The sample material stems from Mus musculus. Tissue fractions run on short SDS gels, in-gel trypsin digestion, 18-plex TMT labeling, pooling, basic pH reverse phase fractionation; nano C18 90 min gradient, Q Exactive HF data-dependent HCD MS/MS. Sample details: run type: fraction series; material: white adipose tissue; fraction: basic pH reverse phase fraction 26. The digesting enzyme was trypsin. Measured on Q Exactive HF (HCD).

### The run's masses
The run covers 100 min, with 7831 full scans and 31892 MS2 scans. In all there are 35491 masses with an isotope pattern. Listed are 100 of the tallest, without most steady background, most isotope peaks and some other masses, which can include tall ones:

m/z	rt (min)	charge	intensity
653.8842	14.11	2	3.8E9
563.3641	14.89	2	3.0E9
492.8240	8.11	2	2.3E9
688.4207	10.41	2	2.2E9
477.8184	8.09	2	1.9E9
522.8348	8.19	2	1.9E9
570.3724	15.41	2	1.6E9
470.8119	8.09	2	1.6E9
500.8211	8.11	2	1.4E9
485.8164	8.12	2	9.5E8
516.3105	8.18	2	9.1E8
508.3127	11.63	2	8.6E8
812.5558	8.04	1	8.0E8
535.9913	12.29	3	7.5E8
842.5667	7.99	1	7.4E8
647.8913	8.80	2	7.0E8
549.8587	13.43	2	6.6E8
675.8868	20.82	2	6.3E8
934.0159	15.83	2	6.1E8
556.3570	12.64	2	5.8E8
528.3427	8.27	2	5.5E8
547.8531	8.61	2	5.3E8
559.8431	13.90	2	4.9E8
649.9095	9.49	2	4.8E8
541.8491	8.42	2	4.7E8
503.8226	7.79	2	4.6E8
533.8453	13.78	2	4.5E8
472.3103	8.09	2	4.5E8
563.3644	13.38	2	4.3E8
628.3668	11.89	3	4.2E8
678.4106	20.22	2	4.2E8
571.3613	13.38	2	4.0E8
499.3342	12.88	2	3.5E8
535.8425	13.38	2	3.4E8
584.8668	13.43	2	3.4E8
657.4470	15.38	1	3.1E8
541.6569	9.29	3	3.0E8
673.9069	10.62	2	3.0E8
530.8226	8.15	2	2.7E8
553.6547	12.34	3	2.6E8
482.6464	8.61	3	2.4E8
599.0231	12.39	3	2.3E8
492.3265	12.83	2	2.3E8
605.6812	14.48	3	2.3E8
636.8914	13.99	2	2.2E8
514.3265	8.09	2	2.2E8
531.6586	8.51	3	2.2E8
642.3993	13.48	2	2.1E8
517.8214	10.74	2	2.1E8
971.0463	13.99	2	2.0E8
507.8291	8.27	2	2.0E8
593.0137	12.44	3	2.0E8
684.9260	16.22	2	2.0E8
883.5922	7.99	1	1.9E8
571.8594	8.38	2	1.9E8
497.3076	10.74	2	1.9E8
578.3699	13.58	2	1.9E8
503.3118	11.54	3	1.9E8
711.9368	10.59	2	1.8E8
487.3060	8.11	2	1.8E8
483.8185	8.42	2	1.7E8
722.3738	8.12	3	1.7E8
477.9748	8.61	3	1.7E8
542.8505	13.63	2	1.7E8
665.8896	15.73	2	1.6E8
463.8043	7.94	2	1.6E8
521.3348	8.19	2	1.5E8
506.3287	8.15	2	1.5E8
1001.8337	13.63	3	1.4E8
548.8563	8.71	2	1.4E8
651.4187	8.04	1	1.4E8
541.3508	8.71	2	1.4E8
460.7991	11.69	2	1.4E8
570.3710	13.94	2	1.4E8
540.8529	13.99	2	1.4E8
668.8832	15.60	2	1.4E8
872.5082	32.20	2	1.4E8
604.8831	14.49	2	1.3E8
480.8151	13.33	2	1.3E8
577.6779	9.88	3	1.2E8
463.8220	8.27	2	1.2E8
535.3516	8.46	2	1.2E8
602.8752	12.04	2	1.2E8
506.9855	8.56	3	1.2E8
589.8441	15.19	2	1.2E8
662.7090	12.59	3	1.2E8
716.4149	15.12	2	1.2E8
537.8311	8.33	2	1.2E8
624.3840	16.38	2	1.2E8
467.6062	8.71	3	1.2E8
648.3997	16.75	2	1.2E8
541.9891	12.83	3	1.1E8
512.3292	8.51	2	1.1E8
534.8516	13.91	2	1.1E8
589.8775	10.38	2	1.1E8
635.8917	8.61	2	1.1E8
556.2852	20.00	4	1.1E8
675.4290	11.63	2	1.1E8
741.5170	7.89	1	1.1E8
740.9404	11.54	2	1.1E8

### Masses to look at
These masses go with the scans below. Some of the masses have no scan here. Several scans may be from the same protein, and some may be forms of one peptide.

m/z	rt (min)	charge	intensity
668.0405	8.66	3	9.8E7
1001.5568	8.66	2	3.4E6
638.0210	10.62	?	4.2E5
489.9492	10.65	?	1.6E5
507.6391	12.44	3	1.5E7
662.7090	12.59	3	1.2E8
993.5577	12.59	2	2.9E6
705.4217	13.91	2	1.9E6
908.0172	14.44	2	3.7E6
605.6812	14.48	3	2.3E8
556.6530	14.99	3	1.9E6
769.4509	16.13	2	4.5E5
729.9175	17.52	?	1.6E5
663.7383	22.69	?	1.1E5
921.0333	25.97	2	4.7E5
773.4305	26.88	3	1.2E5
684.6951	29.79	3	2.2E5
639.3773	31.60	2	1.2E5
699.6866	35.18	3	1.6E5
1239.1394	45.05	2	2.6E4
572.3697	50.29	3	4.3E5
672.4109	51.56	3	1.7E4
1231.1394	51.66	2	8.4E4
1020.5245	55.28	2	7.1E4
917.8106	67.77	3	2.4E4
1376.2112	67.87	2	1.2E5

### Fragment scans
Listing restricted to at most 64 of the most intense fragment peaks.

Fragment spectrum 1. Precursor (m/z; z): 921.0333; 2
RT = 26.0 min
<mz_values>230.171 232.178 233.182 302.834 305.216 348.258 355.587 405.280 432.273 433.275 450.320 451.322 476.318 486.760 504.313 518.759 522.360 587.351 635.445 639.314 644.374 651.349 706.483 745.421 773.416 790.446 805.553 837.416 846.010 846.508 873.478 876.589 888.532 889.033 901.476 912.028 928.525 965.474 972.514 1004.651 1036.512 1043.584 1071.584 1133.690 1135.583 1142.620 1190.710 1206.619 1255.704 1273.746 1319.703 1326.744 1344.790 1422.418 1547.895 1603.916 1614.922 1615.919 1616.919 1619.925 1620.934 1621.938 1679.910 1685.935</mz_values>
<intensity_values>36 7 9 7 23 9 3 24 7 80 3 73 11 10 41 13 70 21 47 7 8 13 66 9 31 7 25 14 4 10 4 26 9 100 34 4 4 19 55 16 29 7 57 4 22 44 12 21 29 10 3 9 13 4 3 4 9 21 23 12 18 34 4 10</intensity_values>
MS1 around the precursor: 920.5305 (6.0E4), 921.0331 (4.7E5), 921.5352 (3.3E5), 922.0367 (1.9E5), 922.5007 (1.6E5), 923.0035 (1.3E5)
Call: [TMTpro]-QAM[Oxidation]GEQAVALAK[TMTpro]
Confidence: secure
Explained peaks: 305.216 = whole tag, 405.280 = a1, 433.275 = b1, 451.322 = y1, 476.318 = a2, 504.313 = b2, 522.360 = y2, 587.351 = y9-NH3++, 635.445 = y3, 644.374 = b4-CH4SO, 651.349 = b3, 706.483 = y4, 773.416 = b5-CH4SO, 805.553 = y5, 837.416 = b5, 876.589 = y6, 889.033 = parent-CH4SO++, 901.476 = b6-CH4SO, 912.028 = parent-H2O++, 965.474 = b6, 972.514 = b7-CH4SO, 1004.651 = y7, 1036.512 = b7, 1071.584 = b8-CH4SO, 1133.690 = y8, 1135.583 = b8, 1142.620 = b9-CH4SO, 1190.710 = y9, 1206.619 = b9, 1255.704 = b10-CH4SO, 1273.746 = y10-CH4SO, 1319.703 = b10, 1326.744 = b11-CH4SO, 1344.790 = y11-CH4SO

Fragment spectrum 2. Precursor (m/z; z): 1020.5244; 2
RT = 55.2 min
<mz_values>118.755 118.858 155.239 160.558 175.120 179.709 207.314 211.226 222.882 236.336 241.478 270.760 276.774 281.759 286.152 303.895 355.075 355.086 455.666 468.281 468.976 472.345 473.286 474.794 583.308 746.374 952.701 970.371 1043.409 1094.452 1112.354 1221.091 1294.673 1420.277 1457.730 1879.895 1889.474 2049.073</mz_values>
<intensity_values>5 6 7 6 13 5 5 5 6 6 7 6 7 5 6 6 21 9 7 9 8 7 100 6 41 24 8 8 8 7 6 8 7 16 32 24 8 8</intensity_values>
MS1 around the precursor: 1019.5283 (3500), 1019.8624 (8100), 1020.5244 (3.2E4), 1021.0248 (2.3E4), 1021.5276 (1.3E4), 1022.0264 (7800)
Call: [TMTpro]-YDYIETVTYDGIQR
Confidence: probable
Explained peaks: 175.120 = y1, 286.152 = y2-NH3, 468.281 = b1, 473.286 = y4, 583.308 = b2, 746.374 = b3, 1294.673 = y11, 1457.730 = y12

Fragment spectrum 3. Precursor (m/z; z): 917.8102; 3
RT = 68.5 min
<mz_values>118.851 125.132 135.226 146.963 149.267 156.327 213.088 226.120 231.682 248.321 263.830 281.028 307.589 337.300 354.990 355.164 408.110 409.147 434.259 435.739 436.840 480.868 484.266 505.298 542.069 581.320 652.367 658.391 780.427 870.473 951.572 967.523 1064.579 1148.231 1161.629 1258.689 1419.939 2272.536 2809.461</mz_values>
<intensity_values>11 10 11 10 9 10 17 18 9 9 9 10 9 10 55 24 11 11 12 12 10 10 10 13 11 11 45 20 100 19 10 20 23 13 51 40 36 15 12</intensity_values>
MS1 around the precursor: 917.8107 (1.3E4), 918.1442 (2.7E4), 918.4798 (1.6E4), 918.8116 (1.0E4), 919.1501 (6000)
Call: [TMTpro]-EAFQPQEPDFPPPPPDLEQLR
Confidence: secure
Explained peaks: 213.088 = int(PD), 226.120 = int(QP), 355.164 = int(PQE), 434.259 = b1, 435.739 = y7++, 484.266 = y8++, 505.298 = b2, 581.320 = y10++, 652.367 = b3, 658.391 = y5, 780.427 = b4, 870.473 = y7, 967.523 = y8, 1064.579 = y9, 1161.629 = y10, 1258.689 = y11

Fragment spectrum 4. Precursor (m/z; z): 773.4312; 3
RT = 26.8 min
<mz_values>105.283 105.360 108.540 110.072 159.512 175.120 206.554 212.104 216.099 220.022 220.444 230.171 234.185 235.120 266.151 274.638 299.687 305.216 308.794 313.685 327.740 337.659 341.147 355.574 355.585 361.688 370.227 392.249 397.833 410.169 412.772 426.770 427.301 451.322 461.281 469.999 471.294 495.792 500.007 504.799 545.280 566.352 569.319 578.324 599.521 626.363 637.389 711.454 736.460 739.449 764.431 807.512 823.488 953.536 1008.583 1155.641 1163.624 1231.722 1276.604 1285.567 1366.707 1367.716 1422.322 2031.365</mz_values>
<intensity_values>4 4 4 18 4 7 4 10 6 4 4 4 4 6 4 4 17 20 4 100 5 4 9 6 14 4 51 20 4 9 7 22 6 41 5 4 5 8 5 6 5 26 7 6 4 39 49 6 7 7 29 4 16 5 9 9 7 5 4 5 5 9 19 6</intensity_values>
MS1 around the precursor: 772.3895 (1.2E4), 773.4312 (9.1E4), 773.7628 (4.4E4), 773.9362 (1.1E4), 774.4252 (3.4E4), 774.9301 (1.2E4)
Call: [TMTpro]-SPHLLSSEPNESVADK[TMTpro]
Confidence: probable
Explained peaks: 110.072 = imm H, 212.104 = int(PN), 235.120 = int(PH), 305.216 = whole tag, 313.685 = b3++, 341.147 = int(EPN), 370.227 = b4++, 392.249 = b1, 426.770 = b5++, 451.322 = y1, 461.281 = b6-H2O++, 471.294 = b2-H2O, 504.799 = b7-H2O++, 566.352 = y2, 569.319 = b8-H2O++, 578.324 = b8++, 626.363 = b3, 637.389 = y3, 711.454 = a4, 736.460 = y4, 739.449 = b4, 823.488 = y5, 1008.583 = b7-H2O, 1155.641 = b8, 1163.624 = y8

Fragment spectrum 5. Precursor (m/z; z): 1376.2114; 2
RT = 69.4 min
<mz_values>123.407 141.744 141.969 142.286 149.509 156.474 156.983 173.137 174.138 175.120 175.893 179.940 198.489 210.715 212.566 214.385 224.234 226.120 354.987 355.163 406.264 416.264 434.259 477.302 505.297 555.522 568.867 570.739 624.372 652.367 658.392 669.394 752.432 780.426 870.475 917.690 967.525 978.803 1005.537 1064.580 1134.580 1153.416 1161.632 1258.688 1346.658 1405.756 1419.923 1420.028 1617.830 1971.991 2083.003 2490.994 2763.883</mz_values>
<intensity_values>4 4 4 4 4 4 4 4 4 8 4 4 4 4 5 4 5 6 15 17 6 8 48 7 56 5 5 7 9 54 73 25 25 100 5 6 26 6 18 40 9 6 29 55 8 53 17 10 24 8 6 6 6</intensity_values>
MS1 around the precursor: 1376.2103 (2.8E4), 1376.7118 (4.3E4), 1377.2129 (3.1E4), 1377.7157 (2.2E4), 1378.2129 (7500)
The same neutral mass as scan 3, at another charge. Shared peaks include scan 3's b3, b4, y5, y7, y8, y9, y10 and y11.
Call: [TMTpro]-EAFQPQEPDFPPPPPDLEQLR
Confidence: secure
Explained peaks: 175.120 = y1, 226.120 = int(QP), 355.163 = int(PQE), 406.264 = a1, 416.264 = y3, 434.259 = b1, 477.302 = a2, 505.297 = b2, 624.372 = a3, 652.367 = b3, 658.392 = y5, 752.432 = a4, 780.426 = b4, 870.475 = y7, 967.525 = y8, 1005.537 = b6, 1064.580 = y9, 1134.580 = b7, 1161.632 = y10, 1258.688 = y11, 1346.658 = b9, 1405.756 = y12, 1617.830 = y14, 1971.991 = y17

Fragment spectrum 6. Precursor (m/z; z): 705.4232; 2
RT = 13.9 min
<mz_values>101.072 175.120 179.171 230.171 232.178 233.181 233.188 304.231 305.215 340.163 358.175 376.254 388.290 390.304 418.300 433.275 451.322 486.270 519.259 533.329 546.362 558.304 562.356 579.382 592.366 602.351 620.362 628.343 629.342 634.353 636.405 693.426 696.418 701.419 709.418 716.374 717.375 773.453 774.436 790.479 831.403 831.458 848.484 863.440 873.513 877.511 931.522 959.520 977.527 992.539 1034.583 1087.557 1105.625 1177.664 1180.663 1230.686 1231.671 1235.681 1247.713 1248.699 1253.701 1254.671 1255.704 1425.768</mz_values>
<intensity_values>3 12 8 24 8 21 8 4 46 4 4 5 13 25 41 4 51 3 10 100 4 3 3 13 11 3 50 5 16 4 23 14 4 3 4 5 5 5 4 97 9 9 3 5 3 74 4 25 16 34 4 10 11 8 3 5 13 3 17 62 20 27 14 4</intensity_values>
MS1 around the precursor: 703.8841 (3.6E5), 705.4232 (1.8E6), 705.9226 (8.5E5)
Call: [TMTpro]-IDSPGGQK[TMTpro]
Confidence: secure
Explained peaks: 101.072 = imm Q, 305.215 = whole tag, 340.163 = int(PGGQ), 390.304 = a1, 418.300 = b1, 451.322 = y1, 533.329 = b2, 562.356 = y2-NH3, 579.382 = y2, 592.366 = a3, 602.351 = b3-H2O, 620.362 = b3, 636.405 = y3, 693.426 = y4, 696.418 = parent-H2O++, 773.453 = y5-NH3, 774.436 = b5, 790.479 = y5, 831.458 = b6, 877.511 = y6, 931.522 = a7, 959.520 = b7, 992.539 = y7

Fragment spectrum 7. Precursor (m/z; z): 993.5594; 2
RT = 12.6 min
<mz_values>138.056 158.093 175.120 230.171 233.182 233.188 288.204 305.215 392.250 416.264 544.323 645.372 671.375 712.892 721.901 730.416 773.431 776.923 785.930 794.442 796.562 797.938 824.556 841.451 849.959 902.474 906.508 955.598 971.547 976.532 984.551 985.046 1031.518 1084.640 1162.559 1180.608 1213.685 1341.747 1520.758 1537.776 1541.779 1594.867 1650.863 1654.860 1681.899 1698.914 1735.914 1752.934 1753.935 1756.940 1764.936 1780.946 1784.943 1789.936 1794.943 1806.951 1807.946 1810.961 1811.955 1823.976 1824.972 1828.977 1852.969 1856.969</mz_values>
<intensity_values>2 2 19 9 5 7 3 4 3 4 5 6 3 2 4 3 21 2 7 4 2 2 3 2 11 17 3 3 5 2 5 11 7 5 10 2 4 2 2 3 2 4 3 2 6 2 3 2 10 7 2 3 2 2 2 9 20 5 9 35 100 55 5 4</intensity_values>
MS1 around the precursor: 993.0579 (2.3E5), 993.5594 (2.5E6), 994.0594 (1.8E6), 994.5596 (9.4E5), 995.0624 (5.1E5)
Call: [TMTpro]-SK[TMTpro]MEEQTQQIR
Confidence: secure
Explained peaks: 158.093 = y1-NH3, 175.120 = y1, 288.204 = y2, 305.215 = whole tag, 392.250 = b1, 416.264 = y3, 544.323 = y4, 645.372 = y5, 671.375 = b6++, 712.892 = b7-H2O++, 721.901 = b7++, 773.431 = y6, 776.923 = b8-H2O++, 785.930 = b8++, 796.562 = a2, 797.938 = y10++, 824.556 = b2, 841.451 = b9-NH3++, 849.959 = b9++, 902.474 = y7, 906.508 = b10++, 955.598 = b3, 984.551 = parent-H2O++, 985.046 = parent-NH3++, 1031.518 = y8, 1084.640 = b4, 1162.559 = y9, 1213.685 = b5, 1341.747 = b6, 1594.867 = y10, 1681.899 = b9-NH3, 1698.914 = b9

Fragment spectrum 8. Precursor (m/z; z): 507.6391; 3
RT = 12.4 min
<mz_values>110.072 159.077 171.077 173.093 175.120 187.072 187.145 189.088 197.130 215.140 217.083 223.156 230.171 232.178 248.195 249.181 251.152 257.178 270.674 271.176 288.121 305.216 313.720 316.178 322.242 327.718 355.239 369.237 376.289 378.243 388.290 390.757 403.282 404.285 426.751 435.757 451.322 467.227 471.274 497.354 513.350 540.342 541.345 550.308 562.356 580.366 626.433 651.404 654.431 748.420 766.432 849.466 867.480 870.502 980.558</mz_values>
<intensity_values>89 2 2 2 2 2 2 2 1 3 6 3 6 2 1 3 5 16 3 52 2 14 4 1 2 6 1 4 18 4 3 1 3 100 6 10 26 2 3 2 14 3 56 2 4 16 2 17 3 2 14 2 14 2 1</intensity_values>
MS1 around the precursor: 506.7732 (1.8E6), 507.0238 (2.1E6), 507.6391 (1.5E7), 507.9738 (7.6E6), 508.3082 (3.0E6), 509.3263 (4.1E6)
Call: [TMTpro]-VHLTDAEK[TMTpro]
Confidence: secure
Explained peaks: 110.072 = imm H, 159.077 = int(DA-CO), 187.072 = int(DA), 187.145 = int(LT-CO), 189.088 = int(TD-CO), 197.130 = int(LT-H2O), 215.140 = int(LT), 217.083 = int(TD), 223.156 = int(HL-CO), 251.152 = int(HL), 271.176 = b2++, 288.121 = int(TDA), 305.216 = whole tag, 327.718 = b3++, 369.237 = b4-H2O++, 376.289 = a1, 378.243 = b4++, 404.285 = b1, 426.751 = b5-H2O++, 435.757 = b5++, 451.322 = y1, 467.227 = int(HLTD), 471.274 = b6++, 513.350 = a2, 541.345 = b2, 550.308 = y7-H2O++, 562.356 = y2-H2O, 580.366 = y2, 626.433 = a3, 651.404 = y3, 654.431 = b3, 748.420 = y4-H2O, 766.432 = y4, 849.466 = y5-H2O, 867.480 = y5, 870.502 = b5, 980.558 = y6

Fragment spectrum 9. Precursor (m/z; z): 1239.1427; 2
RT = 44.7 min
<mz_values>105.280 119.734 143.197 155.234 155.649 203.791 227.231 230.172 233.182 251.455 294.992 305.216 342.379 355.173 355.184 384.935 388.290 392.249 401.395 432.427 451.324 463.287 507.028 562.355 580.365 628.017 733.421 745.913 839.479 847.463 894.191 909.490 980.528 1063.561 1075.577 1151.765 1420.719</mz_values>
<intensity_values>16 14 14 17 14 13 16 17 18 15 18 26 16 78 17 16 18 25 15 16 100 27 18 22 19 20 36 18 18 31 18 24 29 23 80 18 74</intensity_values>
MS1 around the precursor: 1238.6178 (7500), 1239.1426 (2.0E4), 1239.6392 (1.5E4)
Call: [TMTpro]-SNLNNIDFQM[Oxidation]AAEEEK[TMTpro]
Confidence: secure
Explained peaks: 305.216 = whole tag, 392.249 = b1, 451.324 = y1, 562.355 = y2-H2O, 580.365 = y2, 733.421 = b4, 847.463 = b5, 909.490 = y5, 980.528 = y6, 1063.561 = y7-CH4SO, 1075.577 = b7

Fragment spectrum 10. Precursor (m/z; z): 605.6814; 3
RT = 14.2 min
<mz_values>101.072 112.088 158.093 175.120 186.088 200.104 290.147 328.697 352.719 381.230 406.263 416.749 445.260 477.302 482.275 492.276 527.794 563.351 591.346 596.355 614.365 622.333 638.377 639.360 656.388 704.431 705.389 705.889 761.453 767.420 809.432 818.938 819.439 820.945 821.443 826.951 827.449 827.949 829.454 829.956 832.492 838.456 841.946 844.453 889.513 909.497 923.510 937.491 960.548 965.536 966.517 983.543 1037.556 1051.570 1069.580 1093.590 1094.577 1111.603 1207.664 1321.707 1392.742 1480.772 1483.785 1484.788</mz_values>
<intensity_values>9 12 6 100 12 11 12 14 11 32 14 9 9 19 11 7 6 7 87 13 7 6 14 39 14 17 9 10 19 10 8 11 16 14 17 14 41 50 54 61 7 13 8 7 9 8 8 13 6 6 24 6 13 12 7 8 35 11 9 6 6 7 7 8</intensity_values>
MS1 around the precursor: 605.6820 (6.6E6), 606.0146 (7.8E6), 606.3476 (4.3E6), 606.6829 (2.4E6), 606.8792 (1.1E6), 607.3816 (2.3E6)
Call: [TMTpro]-TANLGAGAAQPLRDR
Confidence: secure
Explained peaks: 101.072 = imm Q, 112.088 = imm R-NH3, 158.093 = y1-NH3, 175.120 = y1, 186.088 = int(AN), 200.104 = int(AQ), 290.147 = y2, 328.697 = y5++, 406.263 = b1, 477.302 = b2, 482.275 = int(PLRD), 492.276 = y9++, 527.794 = y10++, 563.351 = a3, 591.346 = b3, 638.377 = y5-H2O, 639.360 = y5-NH3, 656.388 = y5, 704.431 = b4, 705.389 = y14++, 705.889 = y14++ isotope, 761.453 = b5, 767.420 = y6-NH3, 832.492 = b6, 838.456 = y7-NH3, 889.513 = b7, 909.497 = y8-NH3, 960.548 = b8, 965.536 = y9-H2O, 966.517 = y9-NH3, 983.543 = y9, 1037.556 = y10-NH3, 1093.590 = y11-H2O, 1094.577 = y11-NH3, 1111.603 = y11, 1207.664 = y12-NH3, 1321.707 = y13-NH3, 1392.742 = y14-NH3

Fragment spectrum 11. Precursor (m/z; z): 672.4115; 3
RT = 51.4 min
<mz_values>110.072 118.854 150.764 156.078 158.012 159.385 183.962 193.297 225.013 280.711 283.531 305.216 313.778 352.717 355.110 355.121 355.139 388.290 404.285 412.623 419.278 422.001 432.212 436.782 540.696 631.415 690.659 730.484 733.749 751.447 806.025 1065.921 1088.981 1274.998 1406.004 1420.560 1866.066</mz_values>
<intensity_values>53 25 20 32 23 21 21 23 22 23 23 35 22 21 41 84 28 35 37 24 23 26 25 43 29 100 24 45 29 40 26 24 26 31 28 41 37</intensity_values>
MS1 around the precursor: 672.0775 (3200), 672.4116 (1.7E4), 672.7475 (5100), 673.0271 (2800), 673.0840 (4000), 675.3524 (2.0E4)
Call: [TMTpro]-VVAGVAAALAHK[TMTpro]YH
Confidence: probable
Explained peaks: 110.072 = imm H, 156.078 = y1, 305.216 = whole tag, 404.285 = b1, 631.415 = b4, 730.484 = b5, 751.447 = y3

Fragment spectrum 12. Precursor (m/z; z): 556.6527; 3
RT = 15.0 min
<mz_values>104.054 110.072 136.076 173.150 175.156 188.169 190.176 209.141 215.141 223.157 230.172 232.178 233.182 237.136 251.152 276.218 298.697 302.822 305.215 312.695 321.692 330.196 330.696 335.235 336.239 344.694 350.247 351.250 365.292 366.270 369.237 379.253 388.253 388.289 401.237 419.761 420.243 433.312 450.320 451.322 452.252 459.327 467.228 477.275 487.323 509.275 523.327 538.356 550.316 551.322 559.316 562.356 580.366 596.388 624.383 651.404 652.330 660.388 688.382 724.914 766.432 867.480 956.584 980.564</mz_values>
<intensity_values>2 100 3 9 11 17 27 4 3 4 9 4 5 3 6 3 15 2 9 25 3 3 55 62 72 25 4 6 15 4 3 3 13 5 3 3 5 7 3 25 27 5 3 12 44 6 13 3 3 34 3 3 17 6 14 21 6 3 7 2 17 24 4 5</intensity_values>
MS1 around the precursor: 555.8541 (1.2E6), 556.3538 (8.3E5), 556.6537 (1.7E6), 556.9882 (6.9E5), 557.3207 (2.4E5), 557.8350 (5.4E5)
Against scan 8, this peptide measures about 147.04 Da heavier. Shared peaks include scan 8's y1, y2, y3, y4, y5 and y6. Moved by the same mass, divided by the ion's charge: that scan's b1 to 551.322 (b2 here), b2 to 688.382 (b3 here), b2++ to 344.694 (b3++ here), b3++ to 401.237 (b4++ here), b5++ to 509.275 (b6++ here).
Call: [TMTpro]-M[Oxidation]VHLTDAEK[TMTpro]
Confidence: secure
Explained peaks: 104.054 = imm M, 110.072 = imm H, 305.215 = whole tag, 344.694 = b3++, 401.237 = b4++, 433.312 = y1-H2O, 451.322 = y1, 452.252 = b1, 467.228 = int(HLTD), 487.323 = b2-CH4SO, 509.275 = b6++, 523.327 = a2, 550.316 = y7-H2O++, 551.322 = b2, 559.316 = y7++, 562.356 = y2-H2O, 580.366 = y2, 624.383 = b3-CH4SO, 651.404 = y3, 660.388 = a3, 688.382 = b3, 766.432 = y4, 867.480 = y5, 980.564 = y6

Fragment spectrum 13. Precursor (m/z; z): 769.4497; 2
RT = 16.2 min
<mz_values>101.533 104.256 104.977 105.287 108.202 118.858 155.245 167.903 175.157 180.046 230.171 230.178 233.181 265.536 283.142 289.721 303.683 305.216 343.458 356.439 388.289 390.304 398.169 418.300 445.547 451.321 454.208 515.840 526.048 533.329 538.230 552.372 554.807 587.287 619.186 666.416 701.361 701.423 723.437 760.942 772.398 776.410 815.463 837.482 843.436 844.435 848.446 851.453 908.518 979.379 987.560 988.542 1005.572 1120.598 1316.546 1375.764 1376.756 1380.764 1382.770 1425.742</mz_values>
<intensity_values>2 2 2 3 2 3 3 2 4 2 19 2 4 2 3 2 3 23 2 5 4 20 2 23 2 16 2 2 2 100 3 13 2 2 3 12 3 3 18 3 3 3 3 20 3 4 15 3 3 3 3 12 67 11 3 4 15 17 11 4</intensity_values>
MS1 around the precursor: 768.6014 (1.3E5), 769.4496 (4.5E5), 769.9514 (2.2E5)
Call: [TMTpro]-IDPANGNTK[TMTpro]
Confidence: secure
Explained peaks: 283.142 = int(PAN), 305.216 = whole tag, 390.304 = a1, 398.169 = int(DPAN), 418.300 = b1, 451.321 = y1, 454.208 = int(PANGN), 533.329 = b2, 552.372 = y2, 666.416 = y3, 701.423 = b4, 723.437 = y4, 760.942 = parent-NH3++, 815.463 = b5, 837.482 = y5, 908.518 = y6, 987.560 = y7-H2O, 988.542 = y7-NH3, 1005.572 = y7, 1120.598 = y8

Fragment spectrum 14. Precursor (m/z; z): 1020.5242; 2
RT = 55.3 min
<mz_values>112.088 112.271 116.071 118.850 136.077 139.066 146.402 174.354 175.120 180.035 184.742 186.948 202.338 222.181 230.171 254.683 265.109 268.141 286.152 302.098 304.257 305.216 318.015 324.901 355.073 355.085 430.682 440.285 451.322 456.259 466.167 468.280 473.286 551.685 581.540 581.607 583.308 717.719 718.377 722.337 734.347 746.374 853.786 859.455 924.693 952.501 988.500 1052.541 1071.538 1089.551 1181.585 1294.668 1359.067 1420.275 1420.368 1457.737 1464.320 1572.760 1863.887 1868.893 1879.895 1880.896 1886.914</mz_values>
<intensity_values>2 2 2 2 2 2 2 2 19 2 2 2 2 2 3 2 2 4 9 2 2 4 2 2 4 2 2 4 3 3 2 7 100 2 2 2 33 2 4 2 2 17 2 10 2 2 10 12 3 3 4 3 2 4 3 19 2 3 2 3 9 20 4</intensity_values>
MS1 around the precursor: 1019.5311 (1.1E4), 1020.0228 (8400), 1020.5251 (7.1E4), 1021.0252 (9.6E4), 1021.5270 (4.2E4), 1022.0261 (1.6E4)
Same precursor as scan 2 and at about the same time. Shared peaks include scan 2's b1, b2, b3, y1, y4, y11 and y12.
Call: [TMTpro]-YDYIETVTYDGIQR
Confidence: secure
Explained peaks: 112.088 = imm R-NH3, 136.077 = imm Y, 175.120 = y1, 286.152 = y2-NH3, 305.216 = whole tag, 440.285 = a1, 456.259 = y4-NH3, 468.280 = b1, 473.286 = y4, 583.308 = b2, 718.377 = a3, 734.347 = y6-NH3, 746.374 = b3, 859.455 = b4, 988.500 = b5, 1052.541 = y9, 1071.538 = b6-H2O, 1089.551 = b6, 1181.585 = y10, 1294.668 = y11, 1457.737 = y12, 1572.760 = y13

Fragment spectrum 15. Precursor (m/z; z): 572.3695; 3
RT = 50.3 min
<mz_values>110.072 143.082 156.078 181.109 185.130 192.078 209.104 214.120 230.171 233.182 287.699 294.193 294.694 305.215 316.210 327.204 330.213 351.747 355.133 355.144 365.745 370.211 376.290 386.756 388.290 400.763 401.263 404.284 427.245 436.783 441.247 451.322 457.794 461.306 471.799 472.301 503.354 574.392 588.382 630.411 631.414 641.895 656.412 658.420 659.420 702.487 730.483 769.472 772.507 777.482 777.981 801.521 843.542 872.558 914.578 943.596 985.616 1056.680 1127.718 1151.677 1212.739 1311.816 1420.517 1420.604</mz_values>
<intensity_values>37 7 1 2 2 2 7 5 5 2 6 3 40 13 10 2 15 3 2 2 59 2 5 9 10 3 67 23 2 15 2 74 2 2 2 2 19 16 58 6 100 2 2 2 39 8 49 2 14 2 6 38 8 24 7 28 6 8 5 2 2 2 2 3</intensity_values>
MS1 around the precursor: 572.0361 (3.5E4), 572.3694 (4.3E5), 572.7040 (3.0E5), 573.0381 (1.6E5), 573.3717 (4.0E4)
Relative to scan 11, this peptide measures about 300.13 Da lighter. Shared peaks include that scan's b1, b4 and b5. Moved by the same mass: scan 11's y3 to 451.322 (y1 here).
Call: [TMTpro]-VVAGVAAALAHK[TMTpro]
Confidence: secure
Explained peaks: 110.072 = imm H, 143.082 = int(AA), 181.109 = int(AH-CO), 185.130 = int(AL), 209.104 = int(AH), 214.120 = int(AAA), 294.694 = y2++, 305.215 = whole tag, 327.204 = int(VAGV), 330.213 = y3++, 376.290 = a1, 386.756 = y4++, 404.284 = b1, 451.322 = y1, 457.794 = y6++, 503.354 = b2, 574.392 = b3, 588.382 = y2, 631.414 = b4, 656.412 = y11++, 659.420 = y3, 702.487 = a5, 730.483 = b5, 772.507 = y4, 801.521 = b6, 843.542 = y5, 872.558 = b7, 914.578 = y6, 943.596 = b8, 985.616 = y7, 1056.680 = b9, 1127.718 = b10, 1212.739 = y10, 1311.816 = y11

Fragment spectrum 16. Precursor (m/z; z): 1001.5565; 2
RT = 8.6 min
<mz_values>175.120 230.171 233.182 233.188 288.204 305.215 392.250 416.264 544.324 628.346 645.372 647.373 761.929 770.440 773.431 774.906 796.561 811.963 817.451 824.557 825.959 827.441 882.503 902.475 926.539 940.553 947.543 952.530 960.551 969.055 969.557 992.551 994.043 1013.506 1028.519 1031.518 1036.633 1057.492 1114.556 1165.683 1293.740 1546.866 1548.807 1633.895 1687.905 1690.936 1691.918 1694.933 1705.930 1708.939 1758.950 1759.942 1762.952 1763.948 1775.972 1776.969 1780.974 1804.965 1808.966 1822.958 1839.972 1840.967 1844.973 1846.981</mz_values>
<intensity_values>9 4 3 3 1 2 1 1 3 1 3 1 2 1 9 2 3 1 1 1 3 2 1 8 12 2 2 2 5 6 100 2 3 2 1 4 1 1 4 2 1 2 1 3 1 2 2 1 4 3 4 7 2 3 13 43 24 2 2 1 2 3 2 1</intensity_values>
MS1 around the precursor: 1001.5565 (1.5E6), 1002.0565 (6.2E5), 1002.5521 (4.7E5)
Compared with scan 7, the neutral mass is about 15.99 Da heavier. The peaks in common include scan 7's y1, y2, y3, y4, y5, y6, y7 and y8.
Call: [TMTpro]-SK[TMTpro]M[Oxidation]EEQTQQIR
Confidence: probable
Explained peaks: 175.120 = y1, 288.204 = y2, 305.215 = whole tag, 392.250 = b1, 416.264 = y3, 544.324 = y4, 628.346 = y5-NH3, 645.372 = y5, 773.431 = y6, 796.561 = a2, 824.557 = b2, 902.475 = y7, 969.557 = parent-CH4SO++, 992.551 = parent-H2O++, 1013.506 = y8-H2O, 1031.518 = y8, 1036.633 = b4-CH4SO, 1114.556 = y9-CH4SO, 1165.683 = b5-CH4SO, 1293.740 = b6-CH4SO, 1546.866 = y10-CH4SO

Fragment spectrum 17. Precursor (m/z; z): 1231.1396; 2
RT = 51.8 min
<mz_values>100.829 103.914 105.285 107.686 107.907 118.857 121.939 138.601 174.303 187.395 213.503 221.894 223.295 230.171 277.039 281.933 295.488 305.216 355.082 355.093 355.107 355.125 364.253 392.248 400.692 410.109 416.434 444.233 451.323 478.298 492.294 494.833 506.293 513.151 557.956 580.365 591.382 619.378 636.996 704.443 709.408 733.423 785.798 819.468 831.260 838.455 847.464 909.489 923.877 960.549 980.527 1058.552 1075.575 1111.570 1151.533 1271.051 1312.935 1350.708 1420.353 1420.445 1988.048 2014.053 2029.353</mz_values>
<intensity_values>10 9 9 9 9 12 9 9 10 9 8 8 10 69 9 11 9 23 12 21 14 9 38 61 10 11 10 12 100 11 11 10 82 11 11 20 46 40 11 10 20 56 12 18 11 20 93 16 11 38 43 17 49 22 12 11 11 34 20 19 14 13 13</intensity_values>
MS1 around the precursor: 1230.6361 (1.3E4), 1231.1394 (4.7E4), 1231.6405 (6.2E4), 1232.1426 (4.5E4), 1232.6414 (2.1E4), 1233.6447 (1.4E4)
Relative to scan 9, the neutral mass is about 16.01 Da lighter. The peaks in common include scan 9's b1, b4, b5, b7, y1, y2, y5 and y6.
Call: [TMTpro]-SNLNNIDFQMAAEEEK[TMTpro]
Confidence: secure
Explained peaks: 305.216 = whole tag, 364.253 = a1, 392.248 = b1, 451.323 = y1, 478.298 = a2, 506.293 = b2, 580.365 = y2, 591.382 = a3, 619.378 = b3, 709.408 = y3, 733.423 = b4, 819.468 = a5, 838.455 = y4, 847.464 = b5, 909.489 = y5, 960.549 = b6, 980.527 = y6, 1058.552 = b7-NH3, 1075.575 = b7, 1111.570 = y7, 1350.708 = b9

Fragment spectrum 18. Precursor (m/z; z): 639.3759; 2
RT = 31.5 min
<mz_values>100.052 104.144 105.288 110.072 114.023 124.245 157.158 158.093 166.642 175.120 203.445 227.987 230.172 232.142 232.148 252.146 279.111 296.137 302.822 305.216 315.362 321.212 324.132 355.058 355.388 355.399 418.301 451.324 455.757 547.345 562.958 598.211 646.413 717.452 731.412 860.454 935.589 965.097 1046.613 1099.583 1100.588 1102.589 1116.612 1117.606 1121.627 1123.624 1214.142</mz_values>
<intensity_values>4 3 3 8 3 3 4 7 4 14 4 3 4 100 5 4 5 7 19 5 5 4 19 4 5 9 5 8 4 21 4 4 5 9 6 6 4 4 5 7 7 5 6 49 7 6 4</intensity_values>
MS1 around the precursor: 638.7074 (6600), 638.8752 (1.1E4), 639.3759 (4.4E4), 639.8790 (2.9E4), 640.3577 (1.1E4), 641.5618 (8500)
Call: [TMTpro]-IEVATLDGR
Confidence: secure
Explained peaks: 158.093 = y1-NH3, 175.120 = y1, 232.142 = y2, 305.216 = whole tag, 418.301 = b1, 547.345 = b2, 646.413 = b3, 717.452 = b4, 731.412 = y7, 860.454 = y8, 1046.613 = b7

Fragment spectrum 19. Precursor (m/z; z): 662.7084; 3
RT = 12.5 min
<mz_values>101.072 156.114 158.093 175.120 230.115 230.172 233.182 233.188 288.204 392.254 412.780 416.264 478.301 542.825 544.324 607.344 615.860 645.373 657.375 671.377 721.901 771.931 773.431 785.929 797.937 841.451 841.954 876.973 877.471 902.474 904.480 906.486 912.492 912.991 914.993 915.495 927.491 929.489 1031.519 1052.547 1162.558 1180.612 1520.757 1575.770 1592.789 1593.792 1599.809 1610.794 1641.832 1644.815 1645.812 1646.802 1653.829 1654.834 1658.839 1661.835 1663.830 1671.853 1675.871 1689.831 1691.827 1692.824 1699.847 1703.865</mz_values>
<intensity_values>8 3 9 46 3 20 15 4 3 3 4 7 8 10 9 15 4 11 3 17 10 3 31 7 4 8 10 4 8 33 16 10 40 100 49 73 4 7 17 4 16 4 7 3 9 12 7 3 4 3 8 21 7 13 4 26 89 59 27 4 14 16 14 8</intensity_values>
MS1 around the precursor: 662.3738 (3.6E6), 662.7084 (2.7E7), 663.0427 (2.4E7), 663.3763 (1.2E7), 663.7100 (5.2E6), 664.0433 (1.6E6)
Same neutral mass as scan 7, at another charge and at about the same time. Shared peaks include scan 7's y3, y4, y5, y6, y7, y8, y9 and y10++.
Call: [TMTpro]-SK[TMTpro]MEEQTQQIR
Confidence: secure
Explained peaks: 101.072 = imm Q, 158.093 = y1-NH3, 175.120 = y1, 288.204 = y2, 412.780 = b2++, 416.264 = y3, 478.301 = b3++, 542.825 = b4++, 544.324 = y4, 607.344 = b5++, 645.373 = y5, 671.377 = b6++, 721.901 = b7++, 773.431 = y6, 785.929 = b8++, 797.937 = y10++, 841.451 = b9-NH3++, 841.954 = b9-NH3++ isotope, 902.474 = y7, 1031.519 = y8, 1162.558 = y9

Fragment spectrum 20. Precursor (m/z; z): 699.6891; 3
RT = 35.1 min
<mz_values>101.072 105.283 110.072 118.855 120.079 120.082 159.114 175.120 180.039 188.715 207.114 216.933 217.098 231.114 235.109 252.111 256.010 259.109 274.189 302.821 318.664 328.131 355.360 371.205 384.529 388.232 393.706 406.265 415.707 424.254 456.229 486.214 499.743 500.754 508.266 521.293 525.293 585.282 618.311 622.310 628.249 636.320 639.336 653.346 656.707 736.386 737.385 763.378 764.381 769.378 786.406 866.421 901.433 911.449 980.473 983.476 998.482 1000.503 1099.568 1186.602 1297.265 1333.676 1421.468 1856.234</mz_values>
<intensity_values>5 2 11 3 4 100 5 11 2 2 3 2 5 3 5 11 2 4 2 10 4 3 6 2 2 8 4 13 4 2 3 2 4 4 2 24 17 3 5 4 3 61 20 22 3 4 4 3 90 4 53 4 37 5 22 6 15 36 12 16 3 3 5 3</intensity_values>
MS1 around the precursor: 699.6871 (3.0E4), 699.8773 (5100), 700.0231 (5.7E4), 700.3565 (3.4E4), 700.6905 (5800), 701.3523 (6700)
Call: [TMTpro]-TDDQFSVVDFNHNVR
Confidence: secure
Explained peaks: 101.072 = imm Q, 110.072 = imm H, 120.082 = imm F, 175.120 = y1, 207.114 = int(FS-CO), 217.098 = int(FS-H2O), 235.109 = int(FS), 252.111 = int(NH), 274.189 = y2, 371.205 = y3-NH3, 388.232 = y3, 393.706 = y6++, 406.265 = b1, 500.754 = y8++, 508.266 = y4-NH3, 521.293 = b2, 525.293 = y4, 618.311 = b3-H2O, 622.310 = y5-NH3, 636.320 = b3, 639.336 = y5, 736.386 = a4, 764.381 = b4, 769.378 = y6-NH3, 786.406 = y6, 901.433 = y7, 911.449 = b5, 980.473 = b6-H2O, 983.476 = y8-NH3, 998.482 = b6, 1000.503 = y8, 1099.568 = y9, 1186.602 = y10, 1333.676 = y11

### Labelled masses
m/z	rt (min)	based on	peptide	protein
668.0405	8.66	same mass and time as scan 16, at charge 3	[TMTpro]-SK[TMTpro]M[Oxidation]EEQTQQIR	Apoe
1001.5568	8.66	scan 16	[TMTpro]-SK[TMTpro]M[Oxidation]EEQTQQIR	Apoe
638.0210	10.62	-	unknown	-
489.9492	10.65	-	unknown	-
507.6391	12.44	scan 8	[TMTpro]-VHLTDAEK[TMTpro]	Hbb-bs (or a close relative)
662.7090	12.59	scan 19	[TMTpro]-SK[TMTpro]MEEQTQQIR	Apoe
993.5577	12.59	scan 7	[TMTpro]-SK[TMTpro]MEEQTQQIR	Apoe
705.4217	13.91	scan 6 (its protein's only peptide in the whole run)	[TMTpro]-IDSPGGQK[TMTpro]	Ltbp1 (rests on one peptide)
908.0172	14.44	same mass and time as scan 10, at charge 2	[TMTpro]-TANLGAGAAQPLRDR	Apoe
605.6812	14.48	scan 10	[TMTpro]-TANLGAGAAQPLRDR	Apoe
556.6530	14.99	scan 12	[TMTpro]-M[Oxidation]VHLTDAEK[TMTpro]	Hbb-bs (or a close relative)
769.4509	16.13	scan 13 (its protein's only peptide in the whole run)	[TMTpro]-IDPANGNTK[TMTpro]	VDJ complex (A0NA69) (rests on one peptide)
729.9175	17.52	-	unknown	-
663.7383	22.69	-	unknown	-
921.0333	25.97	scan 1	[TMTpro]-QAM[Oxidation]GEQAVALAK[TMTpro]	Pcca
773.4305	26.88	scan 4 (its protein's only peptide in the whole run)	[TMTpro]-SPHLLSSEPNESVADK[TMTpro]	Gm12250 (rests on one peptide)
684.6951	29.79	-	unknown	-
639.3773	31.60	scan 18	[TMTpro]-IEVATLDGR	Lrp2
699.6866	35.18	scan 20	[TMTpro]-TDDQFSVVDFNHNVR	Itih2
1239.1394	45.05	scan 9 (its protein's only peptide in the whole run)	[TMTpro]-SNLNNIDFQM[Oxidation]AAEEEK[TMTpro]	Adsl (rests on one peptide)
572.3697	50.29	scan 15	[TMTpro]-VVAGVAAALAHK[TMTpro]	Hbb-bs
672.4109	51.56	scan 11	[TMTpro]-VVAGVAAALAHK[TMTpro]YH	Hbb-bs
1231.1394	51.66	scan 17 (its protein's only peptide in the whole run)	[TMTpro]-SNLNNIDFQMAAEEEK[TMTpro]	Adsl (rests on one peptide)
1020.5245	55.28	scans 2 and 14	[TMTpro]-YDYIETVTYDGIQR	Lrp2
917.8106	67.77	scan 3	[TMTpro]-EAFQPQEPDFPPPPPDLEQLR	Vcl
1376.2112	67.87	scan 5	[TMTpro]-EAFQPQEPDFPPPPPDLEQLR	Vcl

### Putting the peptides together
- Scans 2, 14 and 18: 2 peptides of Low-density lipoprotein receptor-related protein 2 (Lrp2, A2ARV4). These scans cover residues 577-590 and 4168-4176 of its 4660 residues.
- Scans 7, 10, 16 and 19: 2 peptides of Apolipoprotein E (Apoe, P08226). These scans cover residues 202-216 and 251-261 of its 311 residues.
- Scans 8, 11, 12 and 15: 4 peptides of Beta-globin (Hbb-bs, A8DUK4). These scans cover residues 1-9 and 134-147 of its 147 residues. 2 of the peptides could also come from a close relative.